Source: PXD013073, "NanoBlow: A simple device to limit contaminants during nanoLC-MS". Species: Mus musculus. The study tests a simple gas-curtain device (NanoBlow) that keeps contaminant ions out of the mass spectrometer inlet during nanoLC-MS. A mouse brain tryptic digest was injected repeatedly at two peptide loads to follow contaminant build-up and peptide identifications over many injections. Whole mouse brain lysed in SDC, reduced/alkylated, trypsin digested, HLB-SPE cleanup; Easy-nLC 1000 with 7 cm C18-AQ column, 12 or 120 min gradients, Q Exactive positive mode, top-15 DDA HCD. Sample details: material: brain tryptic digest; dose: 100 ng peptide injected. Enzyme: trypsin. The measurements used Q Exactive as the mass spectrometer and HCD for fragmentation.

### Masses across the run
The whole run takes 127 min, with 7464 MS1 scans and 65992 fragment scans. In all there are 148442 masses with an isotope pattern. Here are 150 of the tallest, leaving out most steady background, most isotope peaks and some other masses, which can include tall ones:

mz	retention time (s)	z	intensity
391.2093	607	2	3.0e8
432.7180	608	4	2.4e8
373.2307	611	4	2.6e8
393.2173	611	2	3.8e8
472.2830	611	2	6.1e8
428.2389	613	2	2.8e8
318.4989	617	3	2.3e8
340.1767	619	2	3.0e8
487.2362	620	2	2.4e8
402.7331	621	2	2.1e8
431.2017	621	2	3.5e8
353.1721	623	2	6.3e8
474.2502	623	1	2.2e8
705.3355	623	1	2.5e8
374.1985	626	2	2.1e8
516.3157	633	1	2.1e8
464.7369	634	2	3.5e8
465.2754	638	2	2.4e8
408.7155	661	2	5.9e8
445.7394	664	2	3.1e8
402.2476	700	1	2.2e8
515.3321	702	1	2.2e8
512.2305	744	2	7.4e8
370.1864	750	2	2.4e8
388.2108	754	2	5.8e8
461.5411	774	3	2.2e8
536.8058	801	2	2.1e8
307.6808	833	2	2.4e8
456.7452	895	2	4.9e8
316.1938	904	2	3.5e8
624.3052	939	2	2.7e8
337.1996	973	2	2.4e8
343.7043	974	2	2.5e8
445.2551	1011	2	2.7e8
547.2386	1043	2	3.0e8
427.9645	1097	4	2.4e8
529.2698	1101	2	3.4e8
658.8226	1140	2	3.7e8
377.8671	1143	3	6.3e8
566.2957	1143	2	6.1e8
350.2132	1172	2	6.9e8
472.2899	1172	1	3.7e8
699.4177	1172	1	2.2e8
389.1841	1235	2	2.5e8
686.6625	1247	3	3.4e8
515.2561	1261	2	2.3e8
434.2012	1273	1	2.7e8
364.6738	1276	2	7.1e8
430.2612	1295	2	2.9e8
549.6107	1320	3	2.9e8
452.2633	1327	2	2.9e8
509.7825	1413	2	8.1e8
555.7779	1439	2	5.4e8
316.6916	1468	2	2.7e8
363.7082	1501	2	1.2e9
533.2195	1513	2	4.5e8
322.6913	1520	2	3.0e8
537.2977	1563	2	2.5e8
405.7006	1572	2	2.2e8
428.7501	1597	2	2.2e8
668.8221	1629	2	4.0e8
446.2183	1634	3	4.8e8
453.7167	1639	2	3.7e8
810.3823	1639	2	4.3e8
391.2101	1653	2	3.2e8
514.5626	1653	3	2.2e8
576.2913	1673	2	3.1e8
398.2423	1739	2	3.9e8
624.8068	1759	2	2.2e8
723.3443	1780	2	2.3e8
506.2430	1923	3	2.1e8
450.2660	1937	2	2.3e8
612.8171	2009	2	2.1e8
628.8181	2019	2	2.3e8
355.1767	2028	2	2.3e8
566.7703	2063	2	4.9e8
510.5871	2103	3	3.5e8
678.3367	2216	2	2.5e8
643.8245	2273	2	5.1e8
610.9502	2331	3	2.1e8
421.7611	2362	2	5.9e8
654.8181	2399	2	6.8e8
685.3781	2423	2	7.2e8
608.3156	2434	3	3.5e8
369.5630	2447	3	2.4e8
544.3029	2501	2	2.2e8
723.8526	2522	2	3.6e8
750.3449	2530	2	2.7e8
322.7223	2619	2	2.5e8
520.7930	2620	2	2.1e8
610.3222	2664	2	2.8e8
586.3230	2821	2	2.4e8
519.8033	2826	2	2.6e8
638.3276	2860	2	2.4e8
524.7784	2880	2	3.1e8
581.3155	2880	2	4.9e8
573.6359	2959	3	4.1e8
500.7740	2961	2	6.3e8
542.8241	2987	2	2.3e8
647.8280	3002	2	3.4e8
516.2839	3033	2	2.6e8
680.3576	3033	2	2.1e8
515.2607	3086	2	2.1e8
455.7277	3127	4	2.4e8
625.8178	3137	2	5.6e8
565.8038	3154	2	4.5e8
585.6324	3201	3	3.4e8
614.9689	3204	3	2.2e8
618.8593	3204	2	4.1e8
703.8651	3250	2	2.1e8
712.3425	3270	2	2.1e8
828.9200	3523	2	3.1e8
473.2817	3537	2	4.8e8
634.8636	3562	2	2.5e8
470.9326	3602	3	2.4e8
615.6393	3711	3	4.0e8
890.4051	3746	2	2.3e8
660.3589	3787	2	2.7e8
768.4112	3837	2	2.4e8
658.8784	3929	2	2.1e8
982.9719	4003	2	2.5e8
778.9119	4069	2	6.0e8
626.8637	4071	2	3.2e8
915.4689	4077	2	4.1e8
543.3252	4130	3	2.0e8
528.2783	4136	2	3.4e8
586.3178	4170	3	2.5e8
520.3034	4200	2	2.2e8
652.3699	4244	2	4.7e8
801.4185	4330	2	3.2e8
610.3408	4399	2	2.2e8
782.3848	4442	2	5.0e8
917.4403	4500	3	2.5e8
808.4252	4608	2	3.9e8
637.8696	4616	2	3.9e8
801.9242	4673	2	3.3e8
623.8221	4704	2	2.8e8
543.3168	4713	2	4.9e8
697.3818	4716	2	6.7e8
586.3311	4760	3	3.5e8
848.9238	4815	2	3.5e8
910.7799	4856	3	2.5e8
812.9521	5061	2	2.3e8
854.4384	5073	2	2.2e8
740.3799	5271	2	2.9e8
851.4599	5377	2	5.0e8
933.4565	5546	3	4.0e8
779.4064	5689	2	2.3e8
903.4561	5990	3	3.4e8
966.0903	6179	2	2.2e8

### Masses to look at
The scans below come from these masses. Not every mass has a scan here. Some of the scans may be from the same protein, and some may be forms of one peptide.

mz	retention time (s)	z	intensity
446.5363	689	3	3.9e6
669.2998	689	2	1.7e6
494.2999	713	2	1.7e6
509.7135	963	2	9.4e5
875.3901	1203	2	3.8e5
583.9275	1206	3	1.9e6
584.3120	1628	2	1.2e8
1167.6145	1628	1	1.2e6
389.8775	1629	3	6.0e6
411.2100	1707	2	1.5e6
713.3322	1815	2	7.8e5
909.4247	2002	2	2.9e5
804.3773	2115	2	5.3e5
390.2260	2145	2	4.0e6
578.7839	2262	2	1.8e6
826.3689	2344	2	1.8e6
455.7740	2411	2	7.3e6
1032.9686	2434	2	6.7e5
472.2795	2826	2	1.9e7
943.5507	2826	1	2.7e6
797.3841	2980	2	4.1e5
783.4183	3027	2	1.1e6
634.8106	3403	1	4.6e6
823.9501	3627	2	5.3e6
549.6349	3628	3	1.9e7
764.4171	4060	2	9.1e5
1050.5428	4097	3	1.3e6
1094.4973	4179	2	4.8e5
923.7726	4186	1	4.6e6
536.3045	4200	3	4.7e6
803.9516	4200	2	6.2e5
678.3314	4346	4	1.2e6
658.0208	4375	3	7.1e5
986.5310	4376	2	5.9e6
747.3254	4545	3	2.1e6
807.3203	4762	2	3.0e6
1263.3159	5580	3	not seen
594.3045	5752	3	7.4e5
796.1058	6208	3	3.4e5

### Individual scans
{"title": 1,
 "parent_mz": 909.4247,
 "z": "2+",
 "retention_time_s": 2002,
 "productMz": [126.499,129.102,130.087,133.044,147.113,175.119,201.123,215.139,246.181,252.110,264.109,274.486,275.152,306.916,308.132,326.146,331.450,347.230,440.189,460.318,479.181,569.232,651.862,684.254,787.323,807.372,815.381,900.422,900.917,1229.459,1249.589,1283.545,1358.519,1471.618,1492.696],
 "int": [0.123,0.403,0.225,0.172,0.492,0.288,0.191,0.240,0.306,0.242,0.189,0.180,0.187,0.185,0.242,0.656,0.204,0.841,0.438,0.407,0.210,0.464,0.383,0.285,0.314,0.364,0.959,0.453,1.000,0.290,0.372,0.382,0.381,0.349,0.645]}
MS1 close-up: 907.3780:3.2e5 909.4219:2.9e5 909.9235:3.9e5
Putative IDs:
  STHNEDQASC[Carbamidomethyl]EVLTVK (99%)
Source protein: Protein phosphatase 1H (Ppm1h, Q3UYC0)
Annotation:
900.917 → parent-NH3^2
815.381 → y14^2
347.230 → y3
326.146 → b3
1492.696 → y13
147.113 → y1
569.232 → b5
900.422 → parent-H2O^2
440.189 → b4
460.318 → y4
129.102 → y1-H2O
1358.519 → b12
1471.618 → b13
246.181 → y2
684.254 → b6
308.132 → b3-H2O
252.110 → internal-HN
215.139 → internal-LT
130.087 → y1-NH3
201.123 → internal-TV
133.044 → Imm-C(cam)

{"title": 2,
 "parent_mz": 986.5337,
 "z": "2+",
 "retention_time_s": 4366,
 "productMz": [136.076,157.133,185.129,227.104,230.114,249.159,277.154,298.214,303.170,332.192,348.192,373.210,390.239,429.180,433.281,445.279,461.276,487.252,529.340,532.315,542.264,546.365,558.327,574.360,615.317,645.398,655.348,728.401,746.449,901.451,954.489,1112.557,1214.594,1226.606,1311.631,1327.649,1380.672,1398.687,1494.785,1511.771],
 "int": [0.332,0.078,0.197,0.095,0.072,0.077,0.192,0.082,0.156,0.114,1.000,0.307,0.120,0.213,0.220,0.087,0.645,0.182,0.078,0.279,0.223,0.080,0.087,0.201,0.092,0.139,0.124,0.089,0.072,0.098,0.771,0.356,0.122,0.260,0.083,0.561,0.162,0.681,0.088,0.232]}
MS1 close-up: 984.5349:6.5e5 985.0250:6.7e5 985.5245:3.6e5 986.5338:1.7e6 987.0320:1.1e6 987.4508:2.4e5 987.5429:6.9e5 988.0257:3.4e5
Putative IDs:
  ALYLIATNGTPELQNPEK (99%)
Source protein: Serine/threonine-protein kinase PAK 1 (Pak1, O88643) (or a close relative)
Annotation:
348.192 → b3
954.489 → y8
1398.687 → y13
461.276 → b4
1327.649 → y12
1112.557 → y10
136.076 → Imm-Y
373.210 → y3
1226.606 → y11
1511.771 → y14
433.281 → a4
574.360 → b5
185.129 → b2
277.154 → internal-LY
487.252 → y4
1380.672 → y13-H2O
645.398 → b6
390.239 → internal-LYL
227.104 → internal-PE
615.317 → y5
728.401 → y6
298.214 → internal-LIA
546.365 → a5
157.133 → a2
249.159 → internal-LY-CO
746.449 → b7

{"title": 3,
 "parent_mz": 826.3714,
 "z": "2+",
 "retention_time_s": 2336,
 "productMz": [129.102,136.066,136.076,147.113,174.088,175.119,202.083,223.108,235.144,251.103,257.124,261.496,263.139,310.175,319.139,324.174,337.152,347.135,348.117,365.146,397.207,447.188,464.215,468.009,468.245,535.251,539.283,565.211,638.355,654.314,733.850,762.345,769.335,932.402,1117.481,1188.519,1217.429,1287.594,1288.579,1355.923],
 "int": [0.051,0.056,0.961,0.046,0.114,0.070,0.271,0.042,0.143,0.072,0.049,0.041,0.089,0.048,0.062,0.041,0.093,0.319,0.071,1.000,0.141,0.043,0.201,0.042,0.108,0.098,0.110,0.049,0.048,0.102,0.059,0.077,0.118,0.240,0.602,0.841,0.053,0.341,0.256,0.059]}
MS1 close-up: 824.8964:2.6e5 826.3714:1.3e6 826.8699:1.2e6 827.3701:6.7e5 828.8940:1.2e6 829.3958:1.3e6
Putative IDs:
  NSYVAGQYDDAASYK (99%)
Source protein: Glucose-6-phosphate 1-dehydrogenase X (G6pdx, Q00612)
Annotation:
365.146 → b3
136.076 → Imm-Y
1188.519 → y11
1117.481 → y10
1287.594 → y12
347.135 → b3-H2O
202.083 → b2
932.402 → y8
464.215 → b4
235.144 → internal-YV-CO
397.207 → y3
769.335 → y7
174.088 → a2
539.283 → y5
468.245 → y4
654.314 → y6
535.251 → b5
337.152 → a3
263.139 → internal-YV
251.103 → internal-SY
348.117 → b3-NH3
129.102 → y1-H2O
257.124 → internal-AGQ
310.175 → y2
147.113 → y1
447.188 → b4-NH3
223.108 → internal-SY-CO

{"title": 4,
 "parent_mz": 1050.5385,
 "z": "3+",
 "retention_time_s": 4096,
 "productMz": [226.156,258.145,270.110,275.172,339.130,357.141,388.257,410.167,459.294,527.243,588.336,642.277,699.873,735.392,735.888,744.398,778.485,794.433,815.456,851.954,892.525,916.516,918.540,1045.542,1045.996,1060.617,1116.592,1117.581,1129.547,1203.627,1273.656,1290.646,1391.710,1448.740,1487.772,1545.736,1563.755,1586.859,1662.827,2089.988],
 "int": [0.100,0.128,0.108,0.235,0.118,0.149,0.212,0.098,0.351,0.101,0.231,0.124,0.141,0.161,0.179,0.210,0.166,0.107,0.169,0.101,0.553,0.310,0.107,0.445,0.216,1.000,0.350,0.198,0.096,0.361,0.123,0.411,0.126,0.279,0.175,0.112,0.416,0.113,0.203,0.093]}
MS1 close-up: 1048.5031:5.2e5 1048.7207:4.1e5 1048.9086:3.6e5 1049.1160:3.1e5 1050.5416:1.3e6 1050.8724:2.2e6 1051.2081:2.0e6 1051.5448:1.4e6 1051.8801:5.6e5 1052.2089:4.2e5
Putative IDs:
  KPTPIQLNPAPDGSAVN[Deamidated]GTSSAETNLEALQK (99%)
Source protein: Dual specificity mitogen-activated protein kinase kinase 1 (Map2k1, P31938)
Annotation:
1060.617 → b10
892.525 → b8
1563.755 → y15
1290.646 → y12
1203.627 → y11
459.294 → y4
1116.592 → y10
916.516 → y8
1448.740 → y14
275.172 → y2
588.336 → y5
388.257 → y3
744.398 → b15^2
1662.827 → y16
735.888 → b15-NH3^2
815.456 → y7
778.485 → b7
735.392 → b15-H2O^2
357.141 → internal-PDGS
699.873 → b14-H2O^2
258.145 → y2-NH3
1391.710 → y13
1586.859 → b16
1545.736 → y15-H2O
270.110 → internal-PDG
527.243 → internal-PDGSAV
226.156 → b2
1129.547 → y23^2
2089.988 → y21

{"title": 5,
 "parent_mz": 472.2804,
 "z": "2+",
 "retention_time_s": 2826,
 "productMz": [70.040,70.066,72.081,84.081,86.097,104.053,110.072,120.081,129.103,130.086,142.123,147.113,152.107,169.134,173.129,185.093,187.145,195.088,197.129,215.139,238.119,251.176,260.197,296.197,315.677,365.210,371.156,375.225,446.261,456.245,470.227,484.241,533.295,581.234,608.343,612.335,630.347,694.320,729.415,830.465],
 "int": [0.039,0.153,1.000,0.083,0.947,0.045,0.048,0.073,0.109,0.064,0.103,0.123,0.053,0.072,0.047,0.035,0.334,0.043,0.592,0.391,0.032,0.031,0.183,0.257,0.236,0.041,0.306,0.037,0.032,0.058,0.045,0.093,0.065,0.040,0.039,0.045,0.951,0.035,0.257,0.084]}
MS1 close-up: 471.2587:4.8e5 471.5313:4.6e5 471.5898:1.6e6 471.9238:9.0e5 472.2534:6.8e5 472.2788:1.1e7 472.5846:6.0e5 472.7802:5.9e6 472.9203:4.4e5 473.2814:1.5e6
Putative IDs:
  LTVPSADLK (99%)
Source protein: Sodium- and chloride-dependent GABA transporter 3 (Slc6a11, P31650)
Annotation:
72.081 → Imm-V
630.347 → y6
86.097 → Imm-L/I
197.129 → b2-H2O
215.139 → b2
187.145 → a2
371.156 → internal-PSAD
296.197 → b3-H2O
729.415 → y7
315.677 → y6^2
260.197 → y2
70.066 → Imm-P
147.113 → y1
129.103 → y1-H2O
484.241 → internal-PSADL
830.465 → y8
84.081 → Imm-K-NH3
533.295 → y5
130.086 → y1-NH3
612.335 → y6-H2O
365.210 → y7^2
375.225 → y3
185.093 → internal-PS
446.261 → y4

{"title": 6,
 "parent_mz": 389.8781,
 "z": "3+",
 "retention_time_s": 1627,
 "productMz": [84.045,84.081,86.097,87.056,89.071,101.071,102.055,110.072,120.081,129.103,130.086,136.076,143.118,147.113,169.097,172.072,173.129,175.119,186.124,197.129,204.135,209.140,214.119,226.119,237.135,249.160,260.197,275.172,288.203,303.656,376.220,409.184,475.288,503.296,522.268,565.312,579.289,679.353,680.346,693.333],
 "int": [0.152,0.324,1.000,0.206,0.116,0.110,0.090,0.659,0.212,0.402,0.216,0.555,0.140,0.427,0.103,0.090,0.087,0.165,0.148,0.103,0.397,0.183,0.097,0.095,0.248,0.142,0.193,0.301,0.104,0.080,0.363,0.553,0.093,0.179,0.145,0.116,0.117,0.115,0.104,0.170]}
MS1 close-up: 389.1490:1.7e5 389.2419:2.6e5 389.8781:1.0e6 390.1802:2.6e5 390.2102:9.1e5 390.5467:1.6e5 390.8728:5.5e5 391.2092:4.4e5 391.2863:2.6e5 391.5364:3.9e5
Putative IDs:
  HVGDLGNVTAGK (99%)
Source protein: Superoxide dismutase [Cu-Zn] (Sod1, P08228)
Annotation:
86.097 → Imm-L/I
110.072 → Imm-H
409.184 → b4
147.113 → y1
129.103 → y1-H2O
204.135 → y2
376.220 → y4
84.081 → Imm-K-NH3
275.172 → y3
237.135 → b2
130.086 → y1-NH3
87.056 → Imm-N
209.140 → a2
693.333 → b7
186.124 → y2-H2O
522.268 → b5
579.289 → b6
214.119 → internal-NV
475.288 → y5
172.072 → internal-GN

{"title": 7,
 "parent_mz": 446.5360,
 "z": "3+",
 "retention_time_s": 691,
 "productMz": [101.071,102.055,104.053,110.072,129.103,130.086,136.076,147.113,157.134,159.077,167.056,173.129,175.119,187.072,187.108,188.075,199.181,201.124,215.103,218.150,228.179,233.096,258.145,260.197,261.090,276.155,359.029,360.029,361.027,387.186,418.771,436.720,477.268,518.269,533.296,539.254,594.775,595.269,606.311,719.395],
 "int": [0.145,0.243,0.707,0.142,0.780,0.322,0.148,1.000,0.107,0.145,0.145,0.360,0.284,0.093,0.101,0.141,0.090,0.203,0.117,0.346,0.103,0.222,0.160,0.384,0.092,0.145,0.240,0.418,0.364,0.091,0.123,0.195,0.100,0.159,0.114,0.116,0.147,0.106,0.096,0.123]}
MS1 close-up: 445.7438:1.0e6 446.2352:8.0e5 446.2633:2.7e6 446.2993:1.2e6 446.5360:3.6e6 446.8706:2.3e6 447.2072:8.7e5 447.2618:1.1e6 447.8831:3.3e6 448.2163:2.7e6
Putative IDs:
  MENDESVKEEK (99%)
Source protein: Myelin expression factor 2 (Myef2, Q8C854)
Annotation:
147.113 → y1
129.103 → y1-H2O
104.053 → Imm-M
130.086 → y1-NH3
102.055 → Imm-E
233.096 → a2
258.145 → y2-H2O
594.775 → y10-H2O^2
276.155 → y2
719.395 → y6
539.254 → y9^2
533.296 → y4
595.269 → y10-NH3^2
261.090 → b2
387.186 → y3-H2O

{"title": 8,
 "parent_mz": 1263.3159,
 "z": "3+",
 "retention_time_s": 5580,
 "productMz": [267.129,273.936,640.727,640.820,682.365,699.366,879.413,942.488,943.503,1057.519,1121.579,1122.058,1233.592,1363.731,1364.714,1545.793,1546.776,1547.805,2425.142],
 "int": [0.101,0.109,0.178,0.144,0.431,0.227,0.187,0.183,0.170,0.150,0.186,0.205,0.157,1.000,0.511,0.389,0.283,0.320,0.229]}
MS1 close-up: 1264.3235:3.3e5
Putative IDs:
  HSEEGLGPVQVVAEIPDQPEALQPGPGITAAPVDSGPK picked at isotope +1 (30%)
  HSEEGLGPVQ[Deamidated]VVAEIPDQPEALQPGPGITAAPVDSGPK (15%)
  HSEEGLGPVQVVAEIPDQPEALQ[Deamidated]PGPGITAAPVDSGPK (5%)
  other (50%)
Source protein: Proline-rich transmembrane protein 2 (Prrt2, E9PUL5), if the peptide is right
Annotation (first sequence):
1363.731 → y15
682.365 → y15^2
1545.793 → b15
699.366 → y7
1121.579 → y23^2
942.488 → y10

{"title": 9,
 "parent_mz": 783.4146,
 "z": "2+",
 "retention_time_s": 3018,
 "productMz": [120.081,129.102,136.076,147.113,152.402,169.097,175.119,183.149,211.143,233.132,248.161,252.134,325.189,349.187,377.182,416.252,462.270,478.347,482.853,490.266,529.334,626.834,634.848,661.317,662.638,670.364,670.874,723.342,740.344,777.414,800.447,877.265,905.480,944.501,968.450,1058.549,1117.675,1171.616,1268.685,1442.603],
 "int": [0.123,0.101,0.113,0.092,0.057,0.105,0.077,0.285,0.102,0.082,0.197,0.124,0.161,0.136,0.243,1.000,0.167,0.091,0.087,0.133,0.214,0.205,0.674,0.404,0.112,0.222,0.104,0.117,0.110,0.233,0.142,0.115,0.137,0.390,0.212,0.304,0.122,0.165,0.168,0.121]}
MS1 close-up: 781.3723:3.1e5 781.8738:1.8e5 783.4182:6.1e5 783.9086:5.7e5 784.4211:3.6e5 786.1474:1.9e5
Putative IDs:
  EPAPLNGSAAELPATK (99%)
Source protein: Paralemmin-1 (Palm, Q9Z0P4)
Annotation:
416.252 → y4
634.848 → y13^2
944.501 → y10
1058.549 → y11
183.149 → internal-PL-CO
377.182 → b4-H2O
670.364 → y14^2
529.334 → y5
248.161 → y2
1268.685 → y13
1171.616 → y12
325.189 → internal-PLN
800.447 → y8
490.266 → b5-H2O
169.097 → internal-PA
211.143 → internal-PL
129.102 → y1-H2O
147.113 → y1

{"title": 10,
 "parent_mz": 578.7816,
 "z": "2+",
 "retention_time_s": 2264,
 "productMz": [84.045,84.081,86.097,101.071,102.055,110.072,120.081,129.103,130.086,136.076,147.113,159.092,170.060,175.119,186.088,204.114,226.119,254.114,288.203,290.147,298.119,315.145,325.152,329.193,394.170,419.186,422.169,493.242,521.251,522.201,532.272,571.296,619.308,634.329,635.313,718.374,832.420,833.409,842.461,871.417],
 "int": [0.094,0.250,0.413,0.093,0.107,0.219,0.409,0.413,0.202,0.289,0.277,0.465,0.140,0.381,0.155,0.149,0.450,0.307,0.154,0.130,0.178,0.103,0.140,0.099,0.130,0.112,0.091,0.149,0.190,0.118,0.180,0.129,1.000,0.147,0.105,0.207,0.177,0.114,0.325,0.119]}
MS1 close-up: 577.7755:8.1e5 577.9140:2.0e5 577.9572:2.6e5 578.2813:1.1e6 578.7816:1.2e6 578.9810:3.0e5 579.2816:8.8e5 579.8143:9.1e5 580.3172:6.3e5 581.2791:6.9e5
Putative IDs:
  D[Dehydrated]GVANVSIEDR (85%)
  other (15%)
Source protein: Superoxide dismutase [Cu-Zn] (Sod1, P08228)
Annotation:
619.308 → y5
226.119 → a3
86.097 → Imm-L/I
175.119 → y1
254.114 → b3
718.374 → y6
532.272 → y4
832.420 → y7
186.088 → internal-AN
325.152 → b4
290.147 → y2
419.186 → y3
102.055 → Imm-E
84.045 → Imm-E-H2O
422.169 → b5-NH3

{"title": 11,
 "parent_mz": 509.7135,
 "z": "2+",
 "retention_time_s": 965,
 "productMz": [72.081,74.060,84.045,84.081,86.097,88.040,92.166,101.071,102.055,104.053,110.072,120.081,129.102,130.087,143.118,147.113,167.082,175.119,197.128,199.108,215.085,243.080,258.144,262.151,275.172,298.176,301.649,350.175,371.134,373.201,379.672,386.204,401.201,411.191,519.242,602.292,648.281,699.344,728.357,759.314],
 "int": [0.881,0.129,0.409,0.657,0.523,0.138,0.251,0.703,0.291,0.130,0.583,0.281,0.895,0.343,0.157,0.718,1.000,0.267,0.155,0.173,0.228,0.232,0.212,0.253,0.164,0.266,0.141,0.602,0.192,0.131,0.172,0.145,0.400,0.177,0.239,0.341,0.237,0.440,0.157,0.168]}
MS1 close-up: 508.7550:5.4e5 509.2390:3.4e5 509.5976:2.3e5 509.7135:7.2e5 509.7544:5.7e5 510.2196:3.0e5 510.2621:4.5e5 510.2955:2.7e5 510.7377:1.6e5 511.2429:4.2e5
Putative IDs:
  [Gln->pyro-Glu]-QMQEDEQK (99%)
Source protein: Paralemmin-1 (Palm, Q9Z0P4)
Annotation:
129.102 → y1-H2O
147.113 → y1
101.071 → Imm-Q
84.081 → Imm-K-NH3
84.045 → a1
130.087 → y1-NH3
102.055 → Imm-E
519.242 → y4
648.281 → y5
243.080 → b2
215.085 → a2
258.144 → y2-NH3
379.672 → y6-H2O^2
759.314 → y6-NH3
275.172 → y2
386.204 → y3-H2O
88.040 → Imm-D
104.053 → Imm-M

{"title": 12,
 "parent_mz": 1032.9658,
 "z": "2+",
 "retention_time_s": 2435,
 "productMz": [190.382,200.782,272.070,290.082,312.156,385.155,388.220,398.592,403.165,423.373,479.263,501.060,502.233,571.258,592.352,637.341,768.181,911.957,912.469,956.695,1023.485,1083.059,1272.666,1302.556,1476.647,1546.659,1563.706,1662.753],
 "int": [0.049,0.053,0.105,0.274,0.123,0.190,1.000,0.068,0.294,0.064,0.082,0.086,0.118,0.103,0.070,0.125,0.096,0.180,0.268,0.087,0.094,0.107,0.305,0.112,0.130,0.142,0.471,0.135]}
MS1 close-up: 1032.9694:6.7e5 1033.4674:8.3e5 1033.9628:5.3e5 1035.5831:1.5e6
Putative IDs:
  EC[Carbamidomethyl]LVSSSGNDNTENGLPGSK (90%)
Source protein: Sodium channel regulatory subunit beta-4 (Scn4b, Q7M729)
Annotation:
388.220 → y4
1563.706 → y16
403.165 → b3
290.082 → b2
385.155 → b3-H2O
1546.659 → y16-NH3
1662.753 → y17
1476.647 → y15
502.233 → b4
272.070 → b2-H2O
571.258 → b5-H2O

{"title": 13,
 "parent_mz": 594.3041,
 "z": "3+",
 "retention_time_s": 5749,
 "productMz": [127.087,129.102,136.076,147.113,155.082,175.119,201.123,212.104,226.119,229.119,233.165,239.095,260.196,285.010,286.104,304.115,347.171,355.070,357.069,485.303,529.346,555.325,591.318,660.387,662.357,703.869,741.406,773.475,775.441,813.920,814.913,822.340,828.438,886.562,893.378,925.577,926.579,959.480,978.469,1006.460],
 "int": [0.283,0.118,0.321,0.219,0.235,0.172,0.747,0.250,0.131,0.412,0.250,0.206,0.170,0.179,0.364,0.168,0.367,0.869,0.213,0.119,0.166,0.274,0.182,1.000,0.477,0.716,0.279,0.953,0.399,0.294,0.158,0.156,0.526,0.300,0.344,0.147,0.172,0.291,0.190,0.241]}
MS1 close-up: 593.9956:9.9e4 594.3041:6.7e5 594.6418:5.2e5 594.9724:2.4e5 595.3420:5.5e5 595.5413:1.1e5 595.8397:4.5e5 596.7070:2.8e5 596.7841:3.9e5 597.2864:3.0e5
Putative IDs:
  GPGYPQAEALLAEAMLK + a sodium ion in place of a proton (+21.982 Da) (site open) (90%)
Source protein: Endophilin-A1 (Sh3gl2, Q62420)
Annotation:
703.869 → y13^2
662.357 → y6
775.441 → y7
893.378 → b9
136.076 → Imm-Y
813.920 → y15^2
127.087 → a2
212.104 → b3
1006.460 → b10
155.082 → b2
147.113 → y1
978.469 → a10
591.318 → y5
260.196 → y2
822.340 → b8
129.102 → y1-H2O

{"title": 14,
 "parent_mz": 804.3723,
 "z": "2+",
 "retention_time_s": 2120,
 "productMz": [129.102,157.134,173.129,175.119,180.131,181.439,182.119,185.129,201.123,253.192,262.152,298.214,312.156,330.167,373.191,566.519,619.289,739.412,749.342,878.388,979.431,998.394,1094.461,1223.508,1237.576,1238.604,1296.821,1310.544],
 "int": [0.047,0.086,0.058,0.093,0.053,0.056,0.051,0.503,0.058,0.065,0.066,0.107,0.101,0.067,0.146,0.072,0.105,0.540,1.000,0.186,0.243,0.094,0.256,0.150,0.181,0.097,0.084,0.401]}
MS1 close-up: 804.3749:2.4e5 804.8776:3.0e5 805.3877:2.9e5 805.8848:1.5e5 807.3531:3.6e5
Putative IDs:
  LALSEDTEPSSSESR (99%)
Source protein: Protein FAM171A2 (Fam171a2, A2A699)
Annotation:
749.342 → y7
185.129 → b2
1310.544 → y12
1094.461 → y10
979.431 → y9
878.388 → y8
1223.508 → y11
298.214 → b3
312.156 → internal-LSE-H2O
175.119 → y1
157.134 → a2
330.167 → internal-LSE
262.152 → y2
201.123 → internal-LS
173.129 → internal-LS-CO

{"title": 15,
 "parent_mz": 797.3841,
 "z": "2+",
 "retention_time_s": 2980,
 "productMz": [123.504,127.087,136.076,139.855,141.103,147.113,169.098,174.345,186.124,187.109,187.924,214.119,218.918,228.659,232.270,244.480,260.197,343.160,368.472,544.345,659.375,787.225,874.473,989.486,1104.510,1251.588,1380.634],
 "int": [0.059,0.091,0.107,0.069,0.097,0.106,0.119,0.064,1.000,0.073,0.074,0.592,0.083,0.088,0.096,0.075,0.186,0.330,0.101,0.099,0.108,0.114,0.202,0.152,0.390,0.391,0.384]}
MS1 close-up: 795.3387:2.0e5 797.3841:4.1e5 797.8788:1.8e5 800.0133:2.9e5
Putative IDs:
  NVEFDDSQDNAVLK (99%)
Source protein: Carbonic anhydrase 2 (Ca2, P00920)
Annotation:
186.124 → a2
214.119 → b2
1251.588 → y11
1104.510 → y10
1380.634 → y12
343.160 → b3
874.473 → y8
260.197 → y2
989.486 → y9
659.375 → y6
147.113 → y1
544.345 → y5

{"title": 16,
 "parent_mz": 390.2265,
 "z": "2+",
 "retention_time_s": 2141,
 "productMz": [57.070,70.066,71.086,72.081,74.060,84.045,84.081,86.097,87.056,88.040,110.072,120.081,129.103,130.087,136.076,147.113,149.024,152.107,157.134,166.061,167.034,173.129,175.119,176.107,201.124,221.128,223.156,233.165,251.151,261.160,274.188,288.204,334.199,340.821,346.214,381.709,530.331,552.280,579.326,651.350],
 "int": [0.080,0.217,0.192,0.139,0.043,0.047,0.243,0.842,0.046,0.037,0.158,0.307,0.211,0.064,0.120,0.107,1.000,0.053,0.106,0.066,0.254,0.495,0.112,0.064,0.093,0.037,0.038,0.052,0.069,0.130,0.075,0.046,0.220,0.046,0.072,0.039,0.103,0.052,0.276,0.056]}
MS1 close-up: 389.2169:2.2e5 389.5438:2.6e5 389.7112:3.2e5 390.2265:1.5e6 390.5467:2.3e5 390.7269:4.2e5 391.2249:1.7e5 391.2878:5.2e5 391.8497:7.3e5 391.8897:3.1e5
Putative IDs:
  SLGALYR (25%)
  VTGFLSR (5%)
  other (70%)
More than one sequence is compatible with the scan.
Source protein: Kinesin light chain (Klc2, Q91YS4), if the peptide is right
Annotation (first sequence):
86.097 → Imm-L/I
173.129 → a2
579.326 → y5
136.076 → Imm-Y
175.119 → y1
201.124 → b2
381.709 → parent-NH3^2

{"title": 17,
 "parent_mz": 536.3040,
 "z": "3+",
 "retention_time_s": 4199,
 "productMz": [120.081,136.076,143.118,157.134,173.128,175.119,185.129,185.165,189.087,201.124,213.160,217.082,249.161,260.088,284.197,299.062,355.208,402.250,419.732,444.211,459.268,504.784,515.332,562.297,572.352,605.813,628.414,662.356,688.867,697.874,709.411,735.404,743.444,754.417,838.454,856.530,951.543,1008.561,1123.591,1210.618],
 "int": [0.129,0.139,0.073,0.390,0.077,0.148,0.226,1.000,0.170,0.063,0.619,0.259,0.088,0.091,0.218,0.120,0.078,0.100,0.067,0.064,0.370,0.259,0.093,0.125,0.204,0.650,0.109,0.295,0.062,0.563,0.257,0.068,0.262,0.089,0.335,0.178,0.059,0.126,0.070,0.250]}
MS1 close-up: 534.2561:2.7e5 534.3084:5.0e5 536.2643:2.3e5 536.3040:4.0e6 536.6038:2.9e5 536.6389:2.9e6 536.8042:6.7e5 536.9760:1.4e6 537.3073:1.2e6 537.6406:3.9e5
Putative IDs:
  VLAISDGIEHIGNLR (99%)
Source protein: Sodium- and chloride-dependent GABA transporter 3 (Slc6a11, P31650)
Annotation:
185.165 → a2
605.813 → y11^2
213.160 → b2
697.874 → y13^2
157.134 → internal-LA-CO
459.268 → y4
838.454 → y7
662.356 → y12^2
504.784 → y9^2
709.411 → y6
1210.618 → y11
185.129 → internal-LA
284.197 → b3
572.352 → y5
175.119 → y1
1008.561 → y9
562.297 → y10^2
402.250 → y3
260.088 → internal-SDG
754.417 → y14^2
355.208 → y6^2
173.128 → internal-IS-CO
1123.591 → y10
419.732 → y7^2
201.124 → internal-IS
688.867 → y13-H2O^2
951.543 → y8

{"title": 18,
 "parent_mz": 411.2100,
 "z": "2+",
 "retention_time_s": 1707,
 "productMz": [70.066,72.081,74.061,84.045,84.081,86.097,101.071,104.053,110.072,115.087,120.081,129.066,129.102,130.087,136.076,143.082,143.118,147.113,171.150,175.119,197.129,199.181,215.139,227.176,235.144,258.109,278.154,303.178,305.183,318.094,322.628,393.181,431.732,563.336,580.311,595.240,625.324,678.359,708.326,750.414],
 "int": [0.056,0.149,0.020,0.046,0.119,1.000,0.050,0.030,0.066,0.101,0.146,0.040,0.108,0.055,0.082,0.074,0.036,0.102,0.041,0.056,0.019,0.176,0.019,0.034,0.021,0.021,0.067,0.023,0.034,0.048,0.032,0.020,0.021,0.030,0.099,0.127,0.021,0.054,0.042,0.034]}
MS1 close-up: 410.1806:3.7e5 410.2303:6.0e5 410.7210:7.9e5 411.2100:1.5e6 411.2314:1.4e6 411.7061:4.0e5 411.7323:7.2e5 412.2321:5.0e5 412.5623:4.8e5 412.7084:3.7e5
Putative IDs:
  LLSDDMK (99%)
Source protein: Long-chain-fatty-acid--CoA ligase 6 (Acsl6, Q91WC3)
Annotation:
86.097 → Imm-L/I
199.181 → a2
595.240 → y5
84.081 → Imm-K-NH3
129.102 → y1-H2O
147.113 → y1
278.154 → y2
130.087 → y1-NH3
318.094 → internal-SDD
708.326 → y6
227.176 → b2
104.053 → Imm-M
393.181 → y3

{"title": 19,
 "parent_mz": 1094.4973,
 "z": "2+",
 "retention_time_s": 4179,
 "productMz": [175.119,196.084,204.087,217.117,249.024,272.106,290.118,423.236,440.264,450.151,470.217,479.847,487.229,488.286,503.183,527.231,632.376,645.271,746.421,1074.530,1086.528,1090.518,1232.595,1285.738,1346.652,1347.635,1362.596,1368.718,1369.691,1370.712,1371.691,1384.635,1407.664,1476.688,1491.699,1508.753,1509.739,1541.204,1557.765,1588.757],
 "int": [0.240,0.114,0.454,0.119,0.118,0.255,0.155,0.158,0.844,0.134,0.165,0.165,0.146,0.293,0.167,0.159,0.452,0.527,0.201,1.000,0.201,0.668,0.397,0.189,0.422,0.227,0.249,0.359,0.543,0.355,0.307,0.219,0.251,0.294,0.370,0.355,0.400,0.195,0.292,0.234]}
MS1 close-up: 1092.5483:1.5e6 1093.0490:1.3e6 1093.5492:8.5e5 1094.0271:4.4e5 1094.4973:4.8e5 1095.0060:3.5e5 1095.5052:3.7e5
Putative IDs:
  ASMM[Oxidation]YLENGTPDTAAMALER (90%)
Source protein: Gamma-soluble NSF attachment protein (Napg, Q9CWZ7)
Annotation:
1074.530 → y10
1346.652 → y13
1232.595 → y12
488.286 → y4
272.106 → b3-H2O
175.119 → y1
1588.757 → y15
290.118 → b3

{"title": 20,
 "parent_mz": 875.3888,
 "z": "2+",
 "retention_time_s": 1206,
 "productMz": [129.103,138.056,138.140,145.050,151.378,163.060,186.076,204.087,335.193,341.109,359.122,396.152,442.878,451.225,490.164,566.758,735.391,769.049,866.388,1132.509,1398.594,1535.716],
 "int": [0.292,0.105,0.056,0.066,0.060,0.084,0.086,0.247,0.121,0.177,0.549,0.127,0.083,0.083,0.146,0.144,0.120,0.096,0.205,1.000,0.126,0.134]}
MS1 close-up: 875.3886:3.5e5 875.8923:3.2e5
Putative IDs:
  ENDMKPPDNTDSASTK (90%)
Source protein: G protein-regulated inducer of neurite outgrowth 1 (Gprin1, Q3UNH4)
Annotation:
1132.509 → y11
359.122 → b3
129.103 → y1-H2O
866.388 → parent-H2O^2
341.109 → b3-H2O
490.164 → b4
566.758 → y11^2
335.193 → y3

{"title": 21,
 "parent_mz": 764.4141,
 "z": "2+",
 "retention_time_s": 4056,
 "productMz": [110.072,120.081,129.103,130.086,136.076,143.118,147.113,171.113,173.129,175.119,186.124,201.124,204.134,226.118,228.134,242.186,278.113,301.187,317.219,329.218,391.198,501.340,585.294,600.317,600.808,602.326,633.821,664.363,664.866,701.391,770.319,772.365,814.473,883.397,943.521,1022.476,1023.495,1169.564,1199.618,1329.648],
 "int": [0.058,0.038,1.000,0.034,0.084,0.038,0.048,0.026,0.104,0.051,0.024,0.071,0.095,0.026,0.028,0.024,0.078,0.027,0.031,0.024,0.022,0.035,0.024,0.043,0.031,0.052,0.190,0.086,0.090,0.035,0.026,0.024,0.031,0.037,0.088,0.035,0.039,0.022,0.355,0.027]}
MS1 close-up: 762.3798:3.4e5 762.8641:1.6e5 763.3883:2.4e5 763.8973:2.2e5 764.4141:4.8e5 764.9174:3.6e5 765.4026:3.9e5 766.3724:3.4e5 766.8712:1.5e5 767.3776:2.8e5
Putative IDs:
  SLKPEEEVDALLGK (90%)
Source protein: Synaptotagmin-2 (Syt2, P46097)
Annotation:
129.103 → y1-H2O
1199.618 → y11
173.129 → a2
204.134 → y2
664.866 → y12^2 iso1
664.363 → y12^2
201.124 → b2
147.113 → y1
600.317 → y11^2
501.340 → y5
130.086 → y1-NH3
317.219 → y3
186.124 → y2-H2O
329.218 → b3

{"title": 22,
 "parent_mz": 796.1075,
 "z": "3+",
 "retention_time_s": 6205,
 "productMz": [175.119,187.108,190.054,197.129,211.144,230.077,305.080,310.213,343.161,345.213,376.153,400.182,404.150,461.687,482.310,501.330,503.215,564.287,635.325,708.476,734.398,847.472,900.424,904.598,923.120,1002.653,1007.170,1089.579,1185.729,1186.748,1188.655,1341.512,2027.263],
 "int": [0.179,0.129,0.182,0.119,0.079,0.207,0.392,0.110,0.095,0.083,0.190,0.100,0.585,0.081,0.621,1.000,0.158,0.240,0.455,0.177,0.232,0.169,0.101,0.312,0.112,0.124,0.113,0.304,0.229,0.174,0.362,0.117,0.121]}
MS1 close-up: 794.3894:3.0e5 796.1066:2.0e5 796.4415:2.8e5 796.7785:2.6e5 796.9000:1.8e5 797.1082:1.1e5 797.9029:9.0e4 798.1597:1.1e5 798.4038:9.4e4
Putative IDs:
  DNLGISADNLTSPSPPVLIPPLR (90%)
Source protein: Ral GTPase-activating protein subunit alpha-1 (Ralgapa1, Q6GYP7)
Annotation:
501.330 → y9^2
482.310 → y4
904.598 → y8
1185.729 → y11
230.077 → b2
175.119 → y1
708.476 → y6
310.213 → internal-PVL
400.182 → b4
343.161 → b3

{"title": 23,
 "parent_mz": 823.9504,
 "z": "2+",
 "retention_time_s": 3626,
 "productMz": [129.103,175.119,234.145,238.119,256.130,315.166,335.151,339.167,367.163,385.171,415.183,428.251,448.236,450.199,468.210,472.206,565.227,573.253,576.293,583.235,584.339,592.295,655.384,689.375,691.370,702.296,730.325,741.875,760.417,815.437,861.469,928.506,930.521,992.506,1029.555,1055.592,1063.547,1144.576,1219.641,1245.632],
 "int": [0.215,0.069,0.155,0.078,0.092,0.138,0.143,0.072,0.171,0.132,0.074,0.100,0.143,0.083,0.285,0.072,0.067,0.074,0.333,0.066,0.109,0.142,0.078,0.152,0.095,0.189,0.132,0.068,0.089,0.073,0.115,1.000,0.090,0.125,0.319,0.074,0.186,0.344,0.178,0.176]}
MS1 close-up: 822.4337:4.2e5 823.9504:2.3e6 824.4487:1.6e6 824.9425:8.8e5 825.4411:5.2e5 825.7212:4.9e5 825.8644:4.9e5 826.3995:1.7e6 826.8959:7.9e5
Putative IDs:
  KADIGVAMGIVGSDVSK (99%)
Source protein: Sodium/potassium-transporting ATPase subunit alpha-1 (Atp1a1, Q8VDN2)
Annotation:
129.103 → y1-H2O
1063.547 → y11
1219.641 → y13
234.145 → y2
448.236 → y4
592.295 → y6
315.166 → b3
992.506 → y10
861.469 → y9
584.339 → b6
428.251 → b4
655.384 → b7
1055.592 → b11
815.437 → parent-NH3^2

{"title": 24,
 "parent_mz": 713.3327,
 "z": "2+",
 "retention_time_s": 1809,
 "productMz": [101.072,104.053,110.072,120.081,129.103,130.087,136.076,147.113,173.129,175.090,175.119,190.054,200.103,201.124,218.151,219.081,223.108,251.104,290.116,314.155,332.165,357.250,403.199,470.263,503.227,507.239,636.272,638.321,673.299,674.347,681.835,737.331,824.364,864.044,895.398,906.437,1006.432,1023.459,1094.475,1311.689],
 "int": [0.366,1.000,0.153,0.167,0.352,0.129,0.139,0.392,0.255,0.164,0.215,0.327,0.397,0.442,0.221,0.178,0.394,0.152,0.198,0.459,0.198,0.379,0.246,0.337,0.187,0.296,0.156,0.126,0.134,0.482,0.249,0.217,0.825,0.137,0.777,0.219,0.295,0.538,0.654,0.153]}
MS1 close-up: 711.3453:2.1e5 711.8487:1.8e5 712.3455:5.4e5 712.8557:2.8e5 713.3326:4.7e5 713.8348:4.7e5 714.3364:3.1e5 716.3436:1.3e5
Putative IDs:
  LSMAQASTEASSDK (99%)
Source protein: Protein-arginine deiminase type-2 (Padi2, Q08642)
Annotation:
104.053 → Imm-M
824.364 → y8
895.398 → y9
1094.475 → y11
1023.459 → y10
314.155 → b3-H2O
201.124 → b2
200.103 → internal-AQ
147.113 → y1
101.072 → Imm-Q
129.103 → y1-H2O
507.239 → y5
1006.432 → y10-NH3
173.129 → a2
403.199 → b4
737.331 → y7
290.116 → internal-SMA
332.165 → b3
503.227 → y10-H2O^2
219.081 → internal-SM
636.272 → y6
130.087 → y1-NH3

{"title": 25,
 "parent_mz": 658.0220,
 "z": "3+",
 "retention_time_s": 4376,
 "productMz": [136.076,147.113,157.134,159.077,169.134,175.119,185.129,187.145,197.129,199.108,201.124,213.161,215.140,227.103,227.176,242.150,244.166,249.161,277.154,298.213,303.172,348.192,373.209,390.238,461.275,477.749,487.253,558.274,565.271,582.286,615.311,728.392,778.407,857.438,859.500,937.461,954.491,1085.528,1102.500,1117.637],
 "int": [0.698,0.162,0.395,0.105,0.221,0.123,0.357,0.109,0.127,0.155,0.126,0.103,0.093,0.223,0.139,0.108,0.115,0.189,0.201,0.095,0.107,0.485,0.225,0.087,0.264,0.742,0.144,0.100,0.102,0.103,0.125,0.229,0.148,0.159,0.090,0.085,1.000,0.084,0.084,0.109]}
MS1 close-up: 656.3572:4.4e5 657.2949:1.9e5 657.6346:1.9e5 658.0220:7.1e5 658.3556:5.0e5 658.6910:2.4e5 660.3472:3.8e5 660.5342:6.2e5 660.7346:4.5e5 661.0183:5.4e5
Same neutral mass as scan 2, at another charge and at about the same time. Recurring here: that scan's b2, b3, b4, y3, y4, y5, y6 and y8.
Putative IDs:
  ALYLIATNGTPELQNPEK (99%)
Source protein: Serine/threonine-protein kinase PAK 1 (Pak1, O88643) (or a close relative)
Annotation:
954.491 → y8
477.749 → y8^2
136.076 → Imm-Y
348.192 → b3
157.134 → a2
185.129 → b2
461.275 → b4
728.392 → y6
373.209 → y3
227.103 → internal-PE
277.154 → internal-LY
249.161 → internal-LY-CO
147.113 → y1
857.438 → y7
199.108 → internal-TP
487.253 → y4
227.176 → internal-LI
615.311 → y5
242.150 → internal-LQ
159.077 → internal-GT
582.286 → internal-PELQN
298.213 → internal-LIA
390.238 → internal-LYL
937.461 → y8-NH3

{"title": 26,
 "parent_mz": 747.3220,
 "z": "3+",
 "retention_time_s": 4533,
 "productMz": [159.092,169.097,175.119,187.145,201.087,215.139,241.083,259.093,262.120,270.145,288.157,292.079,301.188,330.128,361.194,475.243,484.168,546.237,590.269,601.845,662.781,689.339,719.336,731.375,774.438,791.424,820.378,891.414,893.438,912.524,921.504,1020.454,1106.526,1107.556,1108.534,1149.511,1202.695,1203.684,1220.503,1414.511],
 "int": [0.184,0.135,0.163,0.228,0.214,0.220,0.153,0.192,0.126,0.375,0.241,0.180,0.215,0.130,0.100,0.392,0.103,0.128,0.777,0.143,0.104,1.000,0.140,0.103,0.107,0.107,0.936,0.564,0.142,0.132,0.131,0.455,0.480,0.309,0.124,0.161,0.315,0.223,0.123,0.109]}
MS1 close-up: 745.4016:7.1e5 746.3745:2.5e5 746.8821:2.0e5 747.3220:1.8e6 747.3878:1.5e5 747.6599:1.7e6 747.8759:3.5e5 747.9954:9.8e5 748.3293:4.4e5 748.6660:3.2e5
Putative IDs:
  TLNFNEEGDAEEAMVDNWR (99%)
Source protein: Carbonic anhydrase 2 (Ca2, P00920)
Annotation:
689.339 → y5
820.378 → y6
590.269 → y4
891.414 → y7
1020.454 → y8
475.243 → y3
187.145 → a2
215.139 → b2
301.188 → a3
201.087 → internal-AE
259.093 → internal-EE
159.092 → Imm-W
175.119 → y1
1149.511 → y9
241.083 → internal-EE-H2O
719.336 → b6
330.128 → internal-AEE
262.120 → internal-NF
1220.503 → b11
361.194 → y2

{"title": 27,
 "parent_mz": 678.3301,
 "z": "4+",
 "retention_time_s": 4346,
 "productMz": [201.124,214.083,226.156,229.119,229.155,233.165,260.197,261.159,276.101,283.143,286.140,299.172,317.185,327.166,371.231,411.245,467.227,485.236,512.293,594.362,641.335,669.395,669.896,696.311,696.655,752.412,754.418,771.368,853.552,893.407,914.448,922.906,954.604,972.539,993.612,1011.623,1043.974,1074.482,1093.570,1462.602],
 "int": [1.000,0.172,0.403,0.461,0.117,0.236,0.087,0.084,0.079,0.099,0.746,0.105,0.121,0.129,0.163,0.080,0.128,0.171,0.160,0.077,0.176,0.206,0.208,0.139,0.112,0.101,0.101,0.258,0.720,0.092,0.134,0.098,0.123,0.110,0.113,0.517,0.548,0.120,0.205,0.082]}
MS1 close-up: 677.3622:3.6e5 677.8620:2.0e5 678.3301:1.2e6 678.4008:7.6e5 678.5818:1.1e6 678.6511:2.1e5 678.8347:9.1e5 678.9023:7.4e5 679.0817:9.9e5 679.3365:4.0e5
Putative IDs:
  DLGIPKPFGPQVEEEC[Carbamidomethyl]C[Carbamidomethyl]LETHVR (99%)
Source protein: Protein-arginine deiminase type-2 (Padi2, Q08642)
Annotation:
201.124 → a2
286.140 → b3
1043.974 → y17^2
229.119 → b2
226.156 → internal-PK
771.368 → y19^3
641.335 → y5
512.293 → y4
696.311 → y17^3
914.448 → y7
467.227 → internal-ETHV
1074.482 → y8
754.418 → y6
893.407 → y14^2
411.245 → y3

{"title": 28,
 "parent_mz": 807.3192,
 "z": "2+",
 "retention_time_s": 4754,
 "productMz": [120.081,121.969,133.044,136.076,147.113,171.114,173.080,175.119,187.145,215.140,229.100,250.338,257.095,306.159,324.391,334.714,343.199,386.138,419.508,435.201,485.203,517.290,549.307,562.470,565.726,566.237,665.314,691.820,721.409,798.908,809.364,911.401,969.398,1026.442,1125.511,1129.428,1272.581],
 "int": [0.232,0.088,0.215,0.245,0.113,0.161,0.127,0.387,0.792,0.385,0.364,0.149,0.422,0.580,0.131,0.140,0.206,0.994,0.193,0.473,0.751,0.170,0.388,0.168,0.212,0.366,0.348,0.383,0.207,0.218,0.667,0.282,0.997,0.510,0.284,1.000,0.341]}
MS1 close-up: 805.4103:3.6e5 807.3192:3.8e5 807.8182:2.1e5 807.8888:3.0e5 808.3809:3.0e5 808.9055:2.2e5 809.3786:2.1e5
Putative IDs:
  C[Pyro-carbamidomethyl]IEVC[Carbamidomethyl]C[Carbamidomethyl]GSVMEMR (75%)
  other (25%)
Source protein: Sodium/potassium-transporting ATPase subunit alpha-1 (Atp1a1, Q8VDN2), if the peptide is right
Annotation:
1129.428 → y9
969.398 → y8
386.138 → b3
485.203 → b4
809.364 → y7
306.159 → y2
435.201 → y3
257.095 → b2
175.119 → y1
566.237 → y4
229.100 → a2
665.314 → y5
133.044 → Imm-C(cam)

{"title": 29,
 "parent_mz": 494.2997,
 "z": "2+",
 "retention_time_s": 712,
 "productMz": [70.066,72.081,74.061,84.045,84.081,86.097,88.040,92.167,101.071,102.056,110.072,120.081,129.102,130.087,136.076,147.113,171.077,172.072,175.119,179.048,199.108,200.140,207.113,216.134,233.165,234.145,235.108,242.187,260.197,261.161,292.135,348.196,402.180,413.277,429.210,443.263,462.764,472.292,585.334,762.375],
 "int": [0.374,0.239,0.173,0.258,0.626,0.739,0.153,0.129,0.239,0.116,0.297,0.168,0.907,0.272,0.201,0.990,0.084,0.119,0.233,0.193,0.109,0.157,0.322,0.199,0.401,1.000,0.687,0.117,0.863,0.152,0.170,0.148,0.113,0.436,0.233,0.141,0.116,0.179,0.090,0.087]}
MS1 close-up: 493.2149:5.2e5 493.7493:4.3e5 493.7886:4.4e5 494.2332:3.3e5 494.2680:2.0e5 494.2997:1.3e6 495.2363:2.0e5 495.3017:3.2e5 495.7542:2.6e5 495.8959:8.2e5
Putative IDs: no peptide assigned

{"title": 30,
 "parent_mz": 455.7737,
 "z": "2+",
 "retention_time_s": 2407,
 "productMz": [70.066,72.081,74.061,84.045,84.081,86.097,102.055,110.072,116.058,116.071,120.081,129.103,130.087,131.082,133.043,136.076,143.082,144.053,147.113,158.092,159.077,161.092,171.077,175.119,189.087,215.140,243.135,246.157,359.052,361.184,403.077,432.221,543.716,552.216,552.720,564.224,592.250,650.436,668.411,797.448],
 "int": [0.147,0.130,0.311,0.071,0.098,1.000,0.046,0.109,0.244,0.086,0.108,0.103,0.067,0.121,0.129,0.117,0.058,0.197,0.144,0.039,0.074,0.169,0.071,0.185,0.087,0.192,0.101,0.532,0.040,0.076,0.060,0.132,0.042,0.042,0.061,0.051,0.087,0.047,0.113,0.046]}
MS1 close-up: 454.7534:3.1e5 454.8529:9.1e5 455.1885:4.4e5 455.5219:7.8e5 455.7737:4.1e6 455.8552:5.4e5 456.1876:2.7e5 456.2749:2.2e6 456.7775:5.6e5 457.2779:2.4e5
Putative IDs:
  LEALHSIK (40%)
  other (60%)
Source protein: Carbonic anhydrase 2 (Ca2, P00920), if the peptide is right
Annotation:
86.097 → Imm-L/I
215.140 → a2
147.113 → y1
668.411 → y6
110.072 → Imm-H
129.103 → y1-H2O
243.135 → b2
84.081 → Imm-K-NH3
84.045 → Imm-E-H2O
130.087 → y1-NH3
102.055 → Imm-E
797.448 → y7

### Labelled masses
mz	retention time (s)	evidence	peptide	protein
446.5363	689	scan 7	MENDESVKEEK	Myef2
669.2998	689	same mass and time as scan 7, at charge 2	MENDESVKEEK	Myef2
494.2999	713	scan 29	unlabelled	-
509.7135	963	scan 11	[Gln->pyro-Glu]-QMQEDEQK	Palm
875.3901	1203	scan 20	ENDMKPPDNTDSASTK	Gprin1
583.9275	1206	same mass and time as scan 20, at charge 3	ENDMKPPDNTDSASTK	Gprin1
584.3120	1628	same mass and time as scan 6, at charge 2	HVGDLGNVTAGK	Sod1
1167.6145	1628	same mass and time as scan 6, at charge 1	HVGDLGNVTAGK	Sod1
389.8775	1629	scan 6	HVGDLGNVTAGK	Sod1
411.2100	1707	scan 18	LLSDDMK	Acsl6
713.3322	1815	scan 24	LSMAQASTEASSDK	Padi2
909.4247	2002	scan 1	STHNEDQASC[Carbamidomethyl]EVLTVK	Ppm1h
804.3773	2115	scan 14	LALSEDTEPSSSESR	Fam171a2
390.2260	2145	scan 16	SLGALYR (only a guess)	Klc2, if the peptide is right
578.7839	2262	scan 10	D[Dehydrated]GVANVSIEDR	Sod1
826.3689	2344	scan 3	NSYVAGQYDDAASYK	G6pdx
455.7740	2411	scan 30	LEALHSIK (only a guess)	Ca2, if the peptide is right
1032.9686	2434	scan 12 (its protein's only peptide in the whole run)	EC[Carbamidomethyl]LVSSSGNDNTENGLPGSK	Scn4b (rests on one peptide)
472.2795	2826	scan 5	LTVPSADLK	Slc6a11
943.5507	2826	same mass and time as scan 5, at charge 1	LTVPSADLK	Slc6a11
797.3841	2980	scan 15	NVEFDDSQDNAVLK	Ca2
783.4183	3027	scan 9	EPAPLNGSAAELPATK	Palm
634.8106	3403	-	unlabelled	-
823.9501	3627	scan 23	KADIGVAMGIVGSDVSK	Atp1a1
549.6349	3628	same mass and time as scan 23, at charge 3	KADIGVAMGIVGSDVSK	Atp1a1
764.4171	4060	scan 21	SLKPEEEVDALLGK	Syt2
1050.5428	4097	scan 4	KPTPIQLNPAPDGSAVN[Deamidated]GTSSAETNLEALQK	Map2k1
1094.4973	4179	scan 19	ASMM[Oxidation]YLENGTPDTAAMALER	Napg
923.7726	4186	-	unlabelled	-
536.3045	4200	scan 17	VLAISDGIEHIGNLR	Slc6a11
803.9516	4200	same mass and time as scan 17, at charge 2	VLAISDGIEHIGNLR	Slc6a11
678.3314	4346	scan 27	DLGIPKPFGPQVEEEC[Carbamidomethyl]C[Carbamidomethyl]LETHVR	Padi2
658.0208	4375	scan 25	ALYLIATNGTPELQNPEK	Pak1 (or a close relative)
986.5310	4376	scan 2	ALYLIATNGTPELQNPEK	Pak1 (or a close relative)
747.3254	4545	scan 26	TLNFNEEGDAEEAMVDNWR	Ca2
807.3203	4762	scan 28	C[Pyro-carbamidomethyl]IEVC[Carbamidomethyl]C[Carbamidomethyl]GSVMEMR (uncertain)	Atp1a1, if the peptide is right
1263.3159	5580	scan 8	HSEEGLGPVQVVAEIPDQPEALQPGPGITAAPVDSGPK picked at isotope +1 (only a guess)	Prrt2, if the peptide is right
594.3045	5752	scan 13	GPGYPQAEALLAEAMLK with a sodium ion in place of a proton (+21.982 Da); the site is not settled	Sh3gl2
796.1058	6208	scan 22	DNLGISADNLTSPSPPVLIPPLR	Ralgapa1

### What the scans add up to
- Scans 5 and 17: 2 peptides of Sodium- and chloride-dependent GABA transporter 3 (Slc6a11, P31650). These scans cover residues 206-220 and 582-590 of its 627 residues.
- Scans 6 and 10: 2 peptides of Superoxide dismutase [Cu-Zn] (Sod1, P08228). These scans cover residues 81-103 of its 154 residues.
- Scans 9 and 11: 2 peptides of Paralemmin-1 (Palm, Q9Z0P4). These scans cover residues 73-80 and 338-353 of its 383 residues.
- Scans 15 and 26: 2 peptides of Carbonic anhydrase 2 (Ca2, P00920). These scans cover residues 67-80 and 227-245 of its 260 residues. Scan 30 may belong here too.
- Scans 24 and 27: 2 peptides of Protein-arginine deiminase type-2 (Padi2, Q08642). These scans cover residues 87-100 and 605-627 of its 673 residues.